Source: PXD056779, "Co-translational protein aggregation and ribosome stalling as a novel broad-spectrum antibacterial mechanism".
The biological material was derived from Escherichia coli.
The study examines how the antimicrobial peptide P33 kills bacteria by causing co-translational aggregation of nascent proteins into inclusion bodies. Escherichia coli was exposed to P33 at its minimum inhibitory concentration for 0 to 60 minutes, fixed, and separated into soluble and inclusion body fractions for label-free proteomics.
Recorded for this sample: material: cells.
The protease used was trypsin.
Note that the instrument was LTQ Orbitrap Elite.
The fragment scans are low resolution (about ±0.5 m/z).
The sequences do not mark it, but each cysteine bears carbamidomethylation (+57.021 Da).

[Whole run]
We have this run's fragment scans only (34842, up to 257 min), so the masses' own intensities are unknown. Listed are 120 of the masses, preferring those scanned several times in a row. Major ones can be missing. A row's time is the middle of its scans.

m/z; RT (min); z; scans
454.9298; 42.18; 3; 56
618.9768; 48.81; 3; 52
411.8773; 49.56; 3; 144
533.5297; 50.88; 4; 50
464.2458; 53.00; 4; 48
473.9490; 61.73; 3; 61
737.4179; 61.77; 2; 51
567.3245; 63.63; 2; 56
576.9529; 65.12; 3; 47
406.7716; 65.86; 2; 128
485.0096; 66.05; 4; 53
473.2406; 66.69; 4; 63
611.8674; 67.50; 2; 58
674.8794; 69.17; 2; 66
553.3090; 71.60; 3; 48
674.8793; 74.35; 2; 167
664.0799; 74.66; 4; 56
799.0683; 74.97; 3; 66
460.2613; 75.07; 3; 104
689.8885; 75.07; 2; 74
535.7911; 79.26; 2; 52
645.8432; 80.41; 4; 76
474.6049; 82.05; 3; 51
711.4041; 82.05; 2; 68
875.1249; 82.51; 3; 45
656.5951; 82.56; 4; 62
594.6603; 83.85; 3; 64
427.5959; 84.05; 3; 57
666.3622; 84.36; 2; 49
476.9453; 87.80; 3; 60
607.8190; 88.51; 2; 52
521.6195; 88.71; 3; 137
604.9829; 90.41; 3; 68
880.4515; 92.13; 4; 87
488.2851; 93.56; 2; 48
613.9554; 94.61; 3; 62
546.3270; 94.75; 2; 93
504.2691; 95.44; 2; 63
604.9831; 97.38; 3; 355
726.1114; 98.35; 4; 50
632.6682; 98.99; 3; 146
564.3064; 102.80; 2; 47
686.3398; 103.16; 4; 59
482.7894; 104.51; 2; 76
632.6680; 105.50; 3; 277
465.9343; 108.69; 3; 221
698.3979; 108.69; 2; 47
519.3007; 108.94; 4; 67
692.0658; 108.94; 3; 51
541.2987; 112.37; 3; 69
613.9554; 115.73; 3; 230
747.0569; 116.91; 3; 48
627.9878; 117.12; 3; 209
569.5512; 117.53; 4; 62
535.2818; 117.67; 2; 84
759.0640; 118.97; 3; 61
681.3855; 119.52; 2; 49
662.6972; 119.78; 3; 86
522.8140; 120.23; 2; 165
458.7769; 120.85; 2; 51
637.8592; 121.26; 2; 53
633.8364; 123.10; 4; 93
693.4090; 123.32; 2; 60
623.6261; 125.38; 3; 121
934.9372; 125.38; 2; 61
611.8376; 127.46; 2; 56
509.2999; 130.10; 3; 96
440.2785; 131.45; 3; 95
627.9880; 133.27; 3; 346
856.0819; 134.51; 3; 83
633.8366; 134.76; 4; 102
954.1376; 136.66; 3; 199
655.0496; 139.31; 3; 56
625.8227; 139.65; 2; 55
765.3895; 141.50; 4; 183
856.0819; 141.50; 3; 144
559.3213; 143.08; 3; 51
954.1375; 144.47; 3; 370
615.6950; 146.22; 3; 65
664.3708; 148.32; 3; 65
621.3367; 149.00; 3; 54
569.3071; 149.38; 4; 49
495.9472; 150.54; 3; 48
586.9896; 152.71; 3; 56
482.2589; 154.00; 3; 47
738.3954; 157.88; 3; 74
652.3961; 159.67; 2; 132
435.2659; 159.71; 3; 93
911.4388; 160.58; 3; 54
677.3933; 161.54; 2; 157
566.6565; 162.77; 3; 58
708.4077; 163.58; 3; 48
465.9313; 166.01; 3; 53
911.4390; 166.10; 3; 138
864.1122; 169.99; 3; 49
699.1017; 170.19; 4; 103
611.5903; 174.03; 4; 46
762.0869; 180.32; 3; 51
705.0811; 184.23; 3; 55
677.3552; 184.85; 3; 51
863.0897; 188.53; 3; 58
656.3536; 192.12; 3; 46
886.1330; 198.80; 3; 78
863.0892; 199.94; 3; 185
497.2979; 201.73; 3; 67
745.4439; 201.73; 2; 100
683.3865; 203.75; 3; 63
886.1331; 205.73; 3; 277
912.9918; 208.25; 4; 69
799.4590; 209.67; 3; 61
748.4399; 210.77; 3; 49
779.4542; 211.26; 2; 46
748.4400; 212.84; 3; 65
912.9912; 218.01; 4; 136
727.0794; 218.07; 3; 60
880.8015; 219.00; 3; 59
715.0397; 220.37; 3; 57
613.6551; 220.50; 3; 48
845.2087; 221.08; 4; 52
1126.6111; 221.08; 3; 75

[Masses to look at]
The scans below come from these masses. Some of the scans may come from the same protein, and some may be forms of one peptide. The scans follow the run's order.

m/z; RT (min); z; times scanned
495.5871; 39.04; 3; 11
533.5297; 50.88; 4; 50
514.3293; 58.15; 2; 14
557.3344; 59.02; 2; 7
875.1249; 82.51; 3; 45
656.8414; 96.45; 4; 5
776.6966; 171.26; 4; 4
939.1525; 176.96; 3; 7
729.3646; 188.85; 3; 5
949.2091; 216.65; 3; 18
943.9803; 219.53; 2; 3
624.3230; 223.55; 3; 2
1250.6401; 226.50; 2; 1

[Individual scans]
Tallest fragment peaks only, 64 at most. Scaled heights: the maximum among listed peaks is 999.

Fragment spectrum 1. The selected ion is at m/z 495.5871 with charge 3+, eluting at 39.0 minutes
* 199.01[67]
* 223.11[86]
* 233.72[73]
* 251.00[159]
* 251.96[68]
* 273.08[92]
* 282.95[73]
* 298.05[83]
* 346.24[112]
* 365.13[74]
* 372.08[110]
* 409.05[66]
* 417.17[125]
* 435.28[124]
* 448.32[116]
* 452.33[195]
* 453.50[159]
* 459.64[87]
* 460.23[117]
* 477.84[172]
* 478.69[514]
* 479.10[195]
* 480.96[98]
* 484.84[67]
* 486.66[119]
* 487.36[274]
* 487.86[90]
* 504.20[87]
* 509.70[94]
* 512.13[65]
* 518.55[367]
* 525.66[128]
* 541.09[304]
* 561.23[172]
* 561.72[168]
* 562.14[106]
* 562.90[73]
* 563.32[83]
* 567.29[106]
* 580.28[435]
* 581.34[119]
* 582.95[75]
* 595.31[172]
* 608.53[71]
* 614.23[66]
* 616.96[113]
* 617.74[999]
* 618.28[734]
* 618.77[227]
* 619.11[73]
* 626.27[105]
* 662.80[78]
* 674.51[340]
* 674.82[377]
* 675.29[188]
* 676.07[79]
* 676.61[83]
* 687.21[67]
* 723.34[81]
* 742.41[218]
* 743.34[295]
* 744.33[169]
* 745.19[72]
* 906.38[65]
Ion assignments:
* 417.17 = y3
* 580.28 = y4
* 743.34 = y5
* 561.23 = y8^2
* 617.74 = y9^2
* 674.82 = y10^2
* 435.28 = b4
* 595.31 = b5
* 298.05 = b5^2
* 742.41 = b6
* 223.11 = a2
* 372.08 = y5^2 or b6^2
* 525.66 = y7^2 or b8-H2O^2
* 581.34 = y4 isotope
* 744.33 = y5 isotope
Candidate peptides:
1. HLLACFYYNKR	almost certain, 99%
From: Uncharacterized protein YphG (yphG, P76585)

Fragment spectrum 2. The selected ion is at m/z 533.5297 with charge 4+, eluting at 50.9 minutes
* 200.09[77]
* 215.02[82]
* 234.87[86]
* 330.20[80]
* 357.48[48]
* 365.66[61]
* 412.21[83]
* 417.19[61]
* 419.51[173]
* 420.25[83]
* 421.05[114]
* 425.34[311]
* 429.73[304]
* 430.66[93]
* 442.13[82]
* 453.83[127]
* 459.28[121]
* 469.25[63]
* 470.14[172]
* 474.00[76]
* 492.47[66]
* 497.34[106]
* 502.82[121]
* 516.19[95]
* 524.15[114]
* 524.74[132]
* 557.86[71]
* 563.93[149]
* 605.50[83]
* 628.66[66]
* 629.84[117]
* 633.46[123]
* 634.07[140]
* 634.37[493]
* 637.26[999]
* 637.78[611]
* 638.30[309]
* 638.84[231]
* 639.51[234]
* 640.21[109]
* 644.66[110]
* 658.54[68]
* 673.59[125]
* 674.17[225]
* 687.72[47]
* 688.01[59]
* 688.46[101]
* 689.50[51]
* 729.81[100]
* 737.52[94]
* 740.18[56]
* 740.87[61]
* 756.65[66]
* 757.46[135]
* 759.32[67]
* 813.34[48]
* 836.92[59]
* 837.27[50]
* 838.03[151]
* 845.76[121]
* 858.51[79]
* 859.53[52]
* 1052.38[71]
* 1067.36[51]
Ion assignments:
* 497.34 = y4
* 637.26 = y11^2
* 425.34 = y11^3
* 688.01 = y12^2
* 459.28 = y12^3
* 737.52 = y13^2
* 845.76 = y15^2
* 673.59 = y18^3
* 215.02 = b2
* 442.13 = b4
* 658.54 = b6
* 757.46 = b7
* 858.51 = b8
* 429.73 = b8^2
* 469.25 = b9-H2O^2
* 859.53 = b8 isotope
Candidate peptides:
1. ITNITDVTPIPHN[+0.9840]GCRPPK	highly likely, 95%
From: Small ribosomal subunit protein uS11 (rpsK, P0A7S1)

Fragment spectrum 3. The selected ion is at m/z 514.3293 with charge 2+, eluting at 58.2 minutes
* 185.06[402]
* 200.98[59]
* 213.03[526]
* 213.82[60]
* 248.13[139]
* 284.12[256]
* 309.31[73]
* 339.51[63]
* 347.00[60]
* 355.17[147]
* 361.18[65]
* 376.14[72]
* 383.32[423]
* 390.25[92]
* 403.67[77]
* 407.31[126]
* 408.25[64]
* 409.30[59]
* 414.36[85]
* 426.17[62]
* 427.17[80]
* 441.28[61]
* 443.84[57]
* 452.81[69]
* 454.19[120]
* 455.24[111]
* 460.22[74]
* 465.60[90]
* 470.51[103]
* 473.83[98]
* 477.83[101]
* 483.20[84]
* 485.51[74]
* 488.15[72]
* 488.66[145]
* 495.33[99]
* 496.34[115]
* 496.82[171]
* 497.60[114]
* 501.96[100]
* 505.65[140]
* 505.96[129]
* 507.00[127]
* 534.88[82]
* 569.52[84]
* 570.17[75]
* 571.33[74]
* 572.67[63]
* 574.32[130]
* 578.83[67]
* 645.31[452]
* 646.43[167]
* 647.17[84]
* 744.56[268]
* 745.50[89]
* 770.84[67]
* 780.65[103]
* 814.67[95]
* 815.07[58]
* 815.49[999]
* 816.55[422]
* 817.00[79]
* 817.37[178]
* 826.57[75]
Ion assignments:
* 744.56 = y7
* 815.49 = y8
* 213.03 = b2
* 284.12 = b3
* 185.06 = a2
* 745.50 = y7 isotope
* 816.55 = y8 isotope
Candidate peptides:
1. LVADGLLAKK	highly likely, 95%
From: Phytase AppA (appA, P07102)

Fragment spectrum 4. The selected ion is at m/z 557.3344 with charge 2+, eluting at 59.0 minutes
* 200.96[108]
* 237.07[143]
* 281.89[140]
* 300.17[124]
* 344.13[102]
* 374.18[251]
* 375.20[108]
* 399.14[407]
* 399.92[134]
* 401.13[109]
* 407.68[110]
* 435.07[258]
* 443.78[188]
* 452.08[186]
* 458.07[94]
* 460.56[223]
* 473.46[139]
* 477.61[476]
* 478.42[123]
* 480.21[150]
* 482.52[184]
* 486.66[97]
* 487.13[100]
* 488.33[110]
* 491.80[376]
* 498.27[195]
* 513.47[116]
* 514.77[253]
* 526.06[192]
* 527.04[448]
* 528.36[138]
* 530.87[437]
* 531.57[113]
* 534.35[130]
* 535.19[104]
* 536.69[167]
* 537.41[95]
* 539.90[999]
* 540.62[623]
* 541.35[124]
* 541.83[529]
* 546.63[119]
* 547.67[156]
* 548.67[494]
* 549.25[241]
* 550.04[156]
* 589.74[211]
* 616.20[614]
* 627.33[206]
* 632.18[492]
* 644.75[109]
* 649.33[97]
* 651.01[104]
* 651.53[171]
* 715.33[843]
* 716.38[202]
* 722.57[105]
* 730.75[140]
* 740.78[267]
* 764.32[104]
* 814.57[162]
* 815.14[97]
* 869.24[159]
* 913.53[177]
Ion assignments:
* 374.18 = y3
* 487.13 = y4
* 616.20 = y5
* 715.33 = y6
* 814.57 = y7
* 407.68 = y7^2
* 913.53 = y8
* 200.96 = b2
* 300.17 = b3
* 399.14 = b4
* 498.27 = b5
* 627.33 = b6
* 548.67 = p-H2O^2
* 716.38 = y6 isotope
Candidate peptides:
1. VTVVVELQAR	almost certain, 99%
From: Polyphosphate kinase (ppk, P0A7B2)

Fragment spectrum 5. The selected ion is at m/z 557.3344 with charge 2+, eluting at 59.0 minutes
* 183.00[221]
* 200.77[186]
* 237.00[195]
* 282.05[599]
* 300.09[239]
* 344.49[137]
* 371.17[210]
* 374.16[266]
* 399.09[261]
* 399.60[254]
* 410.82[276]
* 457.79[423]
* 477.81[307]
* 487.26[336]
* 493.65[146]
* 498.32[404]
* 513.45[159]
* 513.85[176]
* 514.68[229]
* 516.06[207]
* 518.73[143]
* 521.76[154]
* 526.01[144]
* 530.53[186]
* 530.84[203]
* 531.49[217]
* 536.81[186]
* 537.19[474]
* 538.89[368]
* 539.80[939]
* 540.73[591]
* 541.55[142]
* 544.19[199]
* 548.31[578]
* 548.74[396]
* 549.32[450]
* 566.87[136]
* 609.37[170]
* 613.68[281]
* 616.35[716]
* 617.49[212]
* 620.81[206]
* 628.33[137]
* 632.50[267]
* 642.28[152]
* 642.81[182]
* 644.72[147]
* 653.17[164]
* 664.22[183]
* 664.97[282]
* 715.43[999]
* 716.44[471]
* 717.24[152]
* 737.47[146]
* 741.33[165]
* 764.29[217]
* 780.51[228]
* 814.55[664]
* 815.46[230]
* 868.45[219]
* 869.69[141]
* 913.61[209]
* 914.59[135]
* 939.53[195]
The same precursor as scan 4 and at about the same time. The peaks in common include scan 4's b3, b5, y3, y4, y5, y6, y7 and y8.
Ion assignments:
* 374.16 = y3
* 487.26 = y4
* 616.35 = y5
* 715.43 = y6
* 814.55 = y7
* 913.61 = y8
* 300.09 = b3
* 498.32 = b5
* 868.45 = b8
* 939.53 = b9
* 609.37 = b6-H2O
* 371.17 = a4
* 548.31 = p-H2O^2
* 617.49 = y5 isotope
* 716.44 = y6 isotope
* 815.46 = y7 isotope
* 914.59 = y8 isotope
Candidate peptides:
1. VTVVVELQAR	almost certain, 99%
From: Polyphosphate kinase (ppk, P0A7B2)

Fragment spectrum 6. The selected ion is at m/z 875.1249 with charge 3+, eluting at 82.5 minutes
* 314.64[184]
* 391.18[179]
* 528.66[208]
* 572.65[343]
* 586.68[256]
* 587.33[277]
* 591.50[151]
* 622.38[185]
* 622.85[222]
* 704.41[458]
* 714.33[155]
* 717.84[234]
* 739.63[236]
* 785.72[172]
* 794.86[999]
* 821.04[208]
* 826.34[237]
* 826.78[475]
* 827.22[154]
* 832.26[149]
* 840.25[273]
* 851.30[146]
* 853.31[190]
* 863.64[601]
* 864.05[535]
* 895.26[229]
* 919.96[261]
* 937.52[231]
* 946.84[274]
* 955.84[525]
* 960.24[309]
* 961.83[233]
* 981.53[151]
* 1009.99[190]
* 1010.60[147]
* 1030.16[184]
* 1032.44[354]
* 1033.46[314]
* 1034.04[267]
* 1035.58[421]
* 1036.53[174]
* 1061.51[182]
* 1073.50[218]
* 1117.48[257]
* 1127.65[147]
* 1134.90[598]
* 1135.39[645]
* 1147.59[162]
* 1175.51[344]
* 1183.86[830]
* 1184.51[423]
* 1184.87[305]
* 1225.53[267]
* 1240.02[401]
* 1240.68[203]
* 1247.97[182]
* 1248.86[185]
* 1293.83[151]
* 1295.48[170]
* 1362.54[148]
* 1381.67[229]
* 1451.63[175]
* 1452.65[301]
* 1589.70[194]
Ion assignments:
* 391.18 = y3
* 704.41 = y6
* 1032.44 = y9
* 1293.83 = y11
* 1451.63 = y13
* 794.86 = y14^2
* 851.30 = y15^2
* 919.96 = y16^2
* 955.84 = y17^2
* 1034.04 = y19^2
* 1134.90 = y21^2
* 1183.86 = y22^2
* 1247.97 = y23^2
* 714.33 = b7
* 1035.58 = b10
* 586.68 = b11^2
* 622.38 = b12^2
* 739.63 = b14^2
* 853.31 = b16^2
* 960.24 = b18^2
* 1009.99 = b19^2
* 1117.48 = b21^2
* 1225.53 = b23^2 or b12-H2O
* 1036.53 = b10 isotope
Candidate peptides:
1. KQVSDGVAHIHASFNNTIVTITDR	almost certain, 99%
From: Small ribosomal subunit protein uS11 (rpsK, P0A7S1)

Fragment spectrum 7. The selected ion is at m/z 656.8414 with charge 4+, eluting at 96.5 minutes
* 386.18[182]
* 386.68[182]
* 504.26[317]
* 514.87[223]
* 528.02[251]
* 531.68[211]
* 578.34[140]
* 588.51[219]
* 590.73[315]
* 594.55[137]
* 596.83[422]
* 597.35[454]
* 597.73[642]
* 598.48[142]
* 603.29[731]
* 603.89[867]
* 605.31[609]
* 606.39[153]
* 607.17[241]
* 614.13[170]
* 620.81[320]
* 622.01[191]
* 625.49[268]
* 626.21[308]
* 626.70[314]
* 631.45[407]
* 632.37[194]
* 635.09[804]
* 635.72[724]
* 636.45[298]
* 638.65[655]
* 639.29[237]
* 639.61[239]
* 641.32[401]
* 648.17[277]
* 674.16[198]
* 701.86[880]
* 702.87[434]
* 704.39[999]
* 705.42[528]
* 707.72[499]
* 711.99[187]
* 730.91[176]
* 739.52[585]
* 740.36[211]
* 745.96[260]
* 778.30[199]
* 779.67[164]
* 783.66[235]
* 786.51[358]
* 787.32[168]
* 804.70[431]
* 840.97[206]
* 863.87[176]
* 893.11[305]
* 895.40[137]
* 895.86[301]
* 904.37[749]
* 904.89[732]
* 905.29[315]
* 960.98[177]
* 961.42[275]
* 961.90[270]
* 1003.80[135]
Ion assignments:
* 504.26 = y4
* 605.31 = y5
* 704.39 = y6
* 739.52 = b14^2
* 904.89 = b17^2
* 961.42 = b18^2
* 641.32 = b18^3
* 606.39 = y5 isotope
* 705.42 = y6 isotope
Candidate peptides:
1. KQVSDGVAHIHASFNN[+0.9840]TIVTITDR	less likely, 30%
2. KQVSDGVAHIHASFN[+0.9840]NTIVTITDR	less likely, 30%
3. KQ[+0.9840]VSDGVAHIHASFNNTIVTITDR	less likely, 15%
These differ only in where the modification sits.
From: Small ribosomal subunit protein uS11 (rpsK, P0A7S1), if the peptide is right

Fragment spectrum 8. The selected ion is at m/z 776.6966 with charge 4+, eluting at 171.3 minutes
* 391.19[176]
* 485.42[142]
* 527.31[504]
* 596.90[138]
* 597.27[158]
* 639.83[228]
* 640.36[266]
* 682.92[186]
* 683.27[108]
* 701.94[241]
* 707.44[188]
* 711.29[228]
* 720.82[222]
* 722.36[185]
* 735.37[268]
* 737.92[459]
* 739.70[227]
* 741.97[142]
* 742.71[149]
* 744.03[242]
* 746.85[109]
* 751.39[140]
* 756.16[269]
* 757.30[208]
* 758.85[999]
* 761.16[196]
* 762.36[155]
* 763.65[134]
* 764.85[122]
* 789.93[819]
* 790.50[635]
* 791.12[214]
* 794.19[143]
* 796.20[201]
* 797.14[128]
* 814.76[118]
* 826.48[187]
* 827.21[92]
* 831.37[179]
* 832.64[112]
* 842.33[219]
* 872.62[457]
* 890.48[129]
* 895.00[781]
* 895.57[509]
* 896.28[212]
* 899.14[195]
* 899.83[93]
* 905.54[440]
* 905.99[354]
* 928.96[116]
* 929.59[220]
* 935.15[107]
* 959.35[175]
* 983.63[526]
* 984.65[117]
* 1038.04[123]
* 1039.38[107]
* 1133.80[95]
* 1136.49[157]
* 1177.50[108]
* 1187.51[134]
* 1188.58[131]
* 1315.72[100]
Ion assignments:
* 789.93 = y16^2
* 527.31 = y16^3
* 895.00 = y18^2
* 597.27 = y18^3
* 959.35 = y19^2
* 682.92 = y20^3
* 701.94 = y21^3
* 739.70 = y22^3
* 758.85 = y23^3
* 872.62 = y26^3
* 905.54 = y27^3
* 391.19 = b4
* 831.37 = b8
* 1315.72 = b13
* 763.65 = b15^2
* 1039.38 = b21^2
* 983.63 = y29^3 or b10-H2O
* 1187.51 = b12 or b24-H2O^2
Candidate peptides:
1. GVYAVEVLGLGEKPLPGVANIGTRPTVAGIR	almost certain, 99%
From: Bifunctional riboflavin kinase/FMN adenylyltransferase (ribF, P0AG42)

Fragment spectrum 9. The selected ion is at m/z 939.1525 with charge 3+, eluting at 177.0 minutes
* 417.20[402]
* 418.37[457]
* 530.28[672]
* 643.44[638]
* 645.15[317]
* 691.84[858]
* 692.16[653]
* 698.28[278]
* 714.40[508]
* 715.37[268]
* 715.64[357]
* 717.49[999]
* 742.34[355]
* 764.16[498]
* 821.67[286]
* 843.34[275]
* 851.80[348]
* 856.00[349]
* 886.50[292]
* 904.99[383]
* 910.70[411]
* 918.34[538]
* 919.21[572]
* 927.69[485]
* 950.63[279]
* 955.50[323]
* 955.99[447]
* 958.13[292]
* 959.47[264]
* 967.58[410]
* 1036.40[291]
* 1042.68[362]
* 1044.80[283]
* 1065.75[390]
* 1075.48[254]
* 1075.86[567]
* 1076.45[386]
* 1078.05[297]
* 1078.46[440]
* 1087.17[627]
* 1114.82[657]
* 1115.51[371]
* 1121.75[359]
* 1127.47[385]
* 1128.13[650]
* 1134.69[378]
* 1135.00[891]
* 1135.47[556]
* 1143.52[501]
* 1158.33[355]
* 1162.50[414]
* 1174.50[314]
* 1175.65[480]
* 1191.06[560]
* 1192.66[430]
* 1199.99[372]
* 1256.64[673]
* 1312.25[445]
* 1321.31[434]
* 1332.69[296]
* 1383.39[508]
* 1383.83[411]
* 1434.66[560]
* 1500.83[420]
Ion assignments:
* 417.20 = y3
* 530.28 = y4
* 643.44 = y5
* 714.40 = y6
* 955.50 = y9
* 691.84 = y14^2
* 742.34 = y15^2
* 821.67 = y17^2
* 1075.48 = b10
* 1174.50 = b11
* 1332.69 = b13
* 717.49 = b14^2
* 851.80 = b17^2
* 1087.17 = b23^2
* 1143.52 = b24^2
* 1321.31 = b27^2
* 886.50 = b18-H2O^2
* 1078.05 = b23-H2O^2
* 843.34 = b17-H2O^2 or b17-NH3^2
* 715.37 = y6 isotope
Candidate peptides:
1. SGAKPGDWIYVTGTPGDSAAGLAILQNR	highly likely, 90%
From: Thiamine-monophosphate kinase (thiL, Q8XE87)

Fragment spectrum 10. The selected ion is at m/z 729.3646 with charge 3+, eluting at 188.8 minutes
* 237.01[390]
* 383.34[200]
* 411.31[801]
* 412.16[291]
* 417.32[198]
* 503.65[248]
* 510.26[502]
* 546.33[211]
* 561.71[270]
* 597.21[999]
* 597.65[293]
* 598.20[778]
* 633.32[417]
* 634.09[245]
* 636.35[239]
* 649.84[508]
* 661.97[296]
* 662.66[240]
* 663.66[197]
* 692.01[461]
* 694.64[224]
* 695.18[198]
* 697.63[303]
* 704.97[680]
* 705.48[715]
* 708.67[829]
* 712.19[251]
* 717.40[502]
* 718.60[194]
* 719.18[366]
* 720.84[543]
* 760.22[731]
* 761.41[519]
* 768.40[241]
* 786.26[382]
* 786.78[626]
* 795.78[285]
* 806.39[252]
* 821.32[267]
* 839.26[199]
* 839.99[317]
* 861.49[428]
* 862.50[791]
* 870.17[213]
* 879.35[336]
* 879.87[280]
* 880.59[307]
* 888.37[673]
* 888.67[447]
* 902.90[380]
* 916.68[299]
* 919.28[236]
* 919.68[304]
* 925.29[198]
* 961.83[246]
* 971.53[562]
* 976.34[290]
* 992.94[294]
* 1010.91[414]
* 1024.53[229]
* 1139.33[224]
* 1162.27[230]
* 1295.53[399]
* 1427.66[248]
Ion assignments:
* 510.26 = y4
* 597.21 = y5
* 760.22 = y6
* 861.49 = y7
* 1024.53 = y8
* 1139.33 = y9
* 719.18 = y13^2
* 839.99 = y15^2
* 888.37 = y16^2
* 411.31 = b4
* 636.35 = b6
* 806.39 = b8
* 919.68 = b9
* 795.78 = b15^2
* 839.26 = b16^2
* 925.29 = b18^2
* 704.97 = b14-H2O^2
* 383.34 = a4
* 412.16 = b4 isotope
Candidate peptides:
1. SPLLPQLGLGADYTYSN[+0.9840]GYR	highly likely, 90%
From: Outer membrane protein TolC (tolC, P02930)

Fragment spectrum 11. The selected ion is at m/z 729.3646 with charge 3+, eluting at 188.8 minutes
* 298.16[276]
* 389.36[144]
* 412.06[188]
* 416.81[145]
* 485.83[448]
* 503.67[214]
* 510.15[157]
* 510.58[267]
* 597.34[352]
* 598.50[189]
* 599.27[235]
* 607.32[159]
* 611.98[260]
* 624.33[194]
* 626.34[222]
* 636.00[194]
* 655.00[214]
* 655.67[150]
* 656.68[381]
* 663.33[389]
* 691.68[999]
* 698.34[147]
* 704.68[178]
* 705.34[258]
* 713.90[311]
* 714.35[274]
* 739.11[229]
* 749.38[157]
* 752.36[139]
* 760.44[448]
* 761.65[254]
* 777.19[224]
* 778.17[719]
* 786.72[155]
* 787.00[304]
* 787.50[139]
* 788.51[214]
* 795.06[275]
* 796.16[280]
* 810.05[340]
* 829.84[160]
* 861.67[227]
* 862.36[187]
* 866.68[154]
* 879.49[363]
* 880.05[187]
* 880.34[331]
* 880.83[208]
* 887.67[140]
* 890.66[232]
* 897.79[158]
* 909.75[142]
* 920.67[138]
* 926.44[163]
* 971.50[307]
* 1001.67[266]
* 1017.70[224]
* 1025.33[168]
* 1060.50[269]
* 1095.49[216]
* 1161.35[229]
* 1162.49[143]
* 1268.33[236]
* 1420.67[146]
Ion assignments:
* 510.15 = y4
* 597.34 = y5
* 760.44 = y6
* 861.67 = y7
* 1001.67 = y18^2
* 298.16 = b3
* 749.38 = b7
* 663.33 = b13^2
* 713.90 = b14^2
* 788.51 = b8-H2O
* 786.72 = b15-H2O^2
* 887.67 = b17-H2O^2
Candidate peptides:
1. SPLLPQLGLGADYTYSN[+0.9840]GYR	about even, 40%
From: Outer membrane protein TolC (tolC, P02930), if the peptide is right

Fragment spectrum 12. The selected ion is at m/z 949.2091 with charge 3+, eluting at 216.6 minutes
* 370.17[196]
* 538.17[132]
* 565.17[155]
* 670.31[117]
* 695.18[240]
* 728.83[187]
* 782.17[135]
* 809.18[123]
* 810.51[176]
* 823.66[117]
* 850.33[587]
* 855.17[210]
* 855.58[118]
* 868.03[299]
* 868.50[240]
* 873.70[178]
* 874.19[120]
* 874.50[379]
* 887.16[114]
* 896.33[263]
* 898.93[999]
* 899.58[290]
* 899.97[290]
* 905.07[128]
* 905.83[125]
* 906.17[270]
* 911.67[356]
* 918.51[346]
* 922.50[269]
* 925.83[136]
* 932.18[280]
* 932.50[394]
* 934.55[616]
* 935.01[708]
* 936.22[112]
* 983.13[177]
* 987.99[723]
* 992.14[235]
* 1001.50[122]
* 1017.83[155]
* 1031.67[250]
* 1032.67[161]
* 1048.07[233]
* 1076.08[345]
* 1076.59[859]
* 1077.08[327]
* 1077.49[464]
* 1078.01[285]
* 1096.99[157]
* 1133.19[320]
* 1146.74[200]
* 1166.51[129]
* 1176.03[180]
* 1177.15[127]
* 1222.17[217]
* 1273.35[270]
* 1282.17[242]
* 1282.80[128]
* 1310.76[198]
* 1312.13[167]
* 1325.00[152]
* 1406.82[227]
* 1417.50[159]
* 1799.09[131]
Ion assignments:
* 850.33 = y15^2
* 898.93 = y16^2
* 935.01 = y17^2
* 1048.07 = y19^2
* 1076.59 = y20^2
* 1176.03 = y22^2
* 1282.17 = y24^2
* 855.17 = y24^3
* 874.19 = y25^3
* 911.67 = y26^3
* 1146.74 = b12
* 1031.67 = b11-H2O
* 1032.67 = b11-H2O isotope
Candidate peptides:
1. LLGPNSLGLLAPWQGLNASFSPVPIKR	highly likely, 90%
From: Peptidyl-lysine N-acetyltransferase PatZ (patZ, P76594)

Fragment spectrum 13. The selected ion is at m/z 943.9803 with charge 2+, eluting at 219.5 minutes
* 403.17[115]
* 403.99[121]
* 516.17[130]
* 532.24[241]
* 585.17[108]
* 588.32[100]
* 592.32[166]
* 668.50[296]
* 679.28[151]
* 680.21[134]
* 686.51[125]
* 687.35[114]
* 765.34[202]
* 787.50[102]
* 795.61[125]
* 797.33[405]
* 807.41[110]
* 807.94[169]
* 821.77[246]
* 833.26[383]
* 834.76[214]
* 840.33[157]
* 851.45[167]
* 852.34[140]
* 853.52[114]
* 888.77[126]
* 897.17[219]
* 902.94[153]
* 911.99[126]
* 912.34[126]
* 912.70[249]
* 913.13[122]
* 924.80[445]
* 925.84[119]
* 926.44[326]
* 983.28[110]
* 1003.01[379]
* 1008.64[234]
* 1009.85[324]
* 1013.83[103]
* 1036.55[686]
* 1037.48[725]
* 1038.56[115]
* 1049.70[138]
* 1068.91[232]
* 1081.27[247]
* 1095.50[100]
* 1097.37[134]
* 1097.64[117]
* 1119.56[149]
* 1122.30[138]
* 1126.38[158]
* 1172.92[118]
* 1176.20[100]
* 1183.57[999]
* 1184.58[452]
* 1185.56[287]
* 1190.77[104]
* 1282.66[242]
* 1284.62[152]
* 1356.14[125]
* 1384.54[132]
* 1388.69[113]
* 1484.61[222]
Ion assignments:
* 532.24 = y4
* 679.28 = y5
* 1036.55 = y8
* 1183.57 = y9
* 592.32 = y9^2
* 1282.66 = y10
* 1484.61 = y12
* 403.17 = b4
* 851.45 = b8
* 1095.50 = b10
* 1184.58 = y9 isotope
Candidate peptides:
1. AALFTTVM[+15.9949]PFIFNYVH	highly likely, 90%
From: a variant or close relative of Uncharacterized protein YphG (yphG, P76585)

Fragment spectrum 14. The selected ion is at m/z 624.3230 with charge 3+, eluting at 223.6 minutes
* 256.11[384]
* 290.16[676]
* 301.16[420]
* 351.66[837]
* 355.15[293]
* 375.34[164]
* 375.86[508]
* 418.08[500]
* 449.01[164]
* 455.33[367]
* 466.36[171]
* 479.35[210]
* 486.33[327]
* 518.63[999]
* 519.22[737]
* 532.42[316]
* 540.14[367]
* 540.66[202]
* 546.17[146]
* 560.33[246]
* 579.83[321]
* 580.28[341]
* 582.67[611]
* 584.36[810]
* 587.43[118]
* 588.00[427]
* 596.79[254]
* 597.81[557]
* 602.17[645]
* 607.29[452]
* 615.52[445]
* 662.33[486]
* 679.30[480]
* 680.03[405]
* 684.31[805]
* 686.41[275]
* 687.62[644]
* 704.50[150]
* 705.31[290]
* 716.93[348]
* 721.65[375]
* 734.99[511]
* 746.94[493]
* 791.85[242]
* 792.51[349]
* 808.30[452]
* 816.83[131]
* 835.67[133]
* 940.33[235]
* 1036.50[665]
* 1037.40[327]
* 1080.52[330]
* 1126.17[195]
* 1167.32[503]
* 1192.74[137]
Compared with scan 13, the neutral mass is about 16.00 Da lighter. The peaks in common include that scan's y5 and y8. Shifted by that mass, divided by the ion's charge: scan 13's y9^2 to 584.36.
Ion assignments:
* 679.30 = y5
* 1036.50 = y8
* 518.63 = y8^2
* 584.36 = y9^2
* 684.31 = y11^2
* 734.99 = y12^2
* 808.30 = y13^2
* 256.11 = b3
* 540.14 = b10^2
* 1192.74 = b11
* 596.79 = b11^2
* 686.41 = b7-H2O
* 588.00 = b11-H2O^2
* 418.08 = y3 or b8^2
* 1037.40 = y8 isotope
Candidate peptides:
1. AALFTTVMPFIFNYVH	almost certain, 99%
From: a variant or close relative of Uncharacterized protein YphG (yphG, P76585)

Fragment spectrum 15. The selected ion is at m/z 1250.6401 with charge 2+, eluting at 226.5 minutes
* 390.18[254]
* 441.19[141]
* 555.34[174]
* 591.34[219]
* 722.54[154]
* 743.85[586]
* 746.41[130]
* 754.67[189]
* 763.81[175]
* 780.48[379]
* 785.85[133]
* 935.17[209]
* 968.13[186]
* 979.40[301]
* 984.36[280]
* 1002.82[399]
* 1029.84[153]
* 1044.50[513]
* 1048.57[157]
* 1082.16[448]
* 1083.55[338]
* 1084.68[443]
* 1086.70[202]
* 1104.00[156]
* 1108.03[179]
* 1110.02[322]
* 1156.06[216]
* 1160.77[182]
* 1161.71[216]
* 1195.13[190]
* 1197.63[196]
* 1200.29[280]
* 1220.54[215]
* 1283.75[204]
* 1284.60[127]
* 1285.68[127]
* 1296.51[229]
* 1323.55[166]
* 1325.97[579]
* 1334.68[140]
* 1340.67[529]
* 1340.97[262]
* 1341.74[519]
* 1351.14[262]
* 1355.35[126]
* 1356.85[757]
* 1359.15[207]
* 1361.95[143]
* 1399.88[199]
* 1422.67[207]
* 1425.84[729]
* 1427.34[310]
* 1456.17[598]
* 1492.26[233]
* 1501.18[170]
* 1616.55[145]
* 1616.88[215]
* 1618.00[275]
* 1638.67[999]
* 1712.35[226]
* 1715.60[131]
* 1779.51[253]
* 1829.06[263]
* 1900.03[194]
Ion assignments:
* 591.34 = y5
* 722.54 = y6
* 1083.55 = y9
* 1283.75 = y11
* 1340.67 = y12
* 1616.88 = y14
* 1829.06 = y16
* 1160.77 = b11
* 1399.88 = b14-H2O
* 1284.60 = y11 isotope
Candidate peptides:
1. GSLVSDLIVYLGSIDFVMSDVDR	highly likely, 90%
From: NADH-quinone oxidoreductase subunit C/D (nuoC, Q8XCW9)

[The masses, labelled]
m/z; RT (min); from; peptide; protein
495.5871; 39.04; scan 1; HLLACFYYNKR; yphG
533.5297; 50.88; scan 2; ITNITDVTPIPHN[+0.9840]GCRPPK; rpsK
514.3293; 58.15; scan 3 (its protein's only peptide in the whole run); LVADGLLAKK; appA (rests on one peptide)
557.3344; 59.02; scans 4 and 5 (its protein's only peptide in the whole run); VTVVVELQAR; ppk (rests on one peptide)
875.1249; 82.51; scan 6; KQVSDGVAHIHASFNNTIVTITDR; rpsK
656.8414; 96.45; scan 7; KQVSDGVAHIHASFNN[+0.9840]TIVTITDR (only a guess); rpsK, if the peptide is right
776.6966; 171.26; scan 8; GVYAVEVLGLGEKPLPGVANIGTRPTVAGIR; ribF
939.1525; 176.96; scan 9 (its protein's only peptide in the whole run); SGAKPGDWIYVTGTPGDSAAGLAILQNR; thiL (rests on one peptide)
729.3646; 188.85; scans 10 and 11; SPLLPQLGLGADYTYSN[+0.9840]GYR; tolC
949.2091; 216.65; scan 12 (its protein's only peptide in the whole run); LLGPNSLGLLAPWQGLNASFSPVPIKR; patZ (rests on one peptide)
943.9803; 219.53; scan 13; AALFTTVM[+15.9949]PFIFNYVH; a variant or close relative of yphG
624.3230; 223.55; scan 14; AALFTTVMPFIFNYVH; a variant or close relative of yphG
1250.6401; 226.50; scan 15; GSLVSDLIVYLGSIDFVMSDVDR; nuoC

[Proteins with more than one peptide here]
- Scans 1, 13 and 14: 2 peptides of Uncharacterized protein YphG (yphG, P76585) or of its close relatives.
- Scans 2 and 6: 2 peptides of Small ribosomal subunit protein uS11 (rpsK, P0A7S1). These scans cover residues 14-37 and 107-125 of its 129 residues. Scan 7 may belong here too.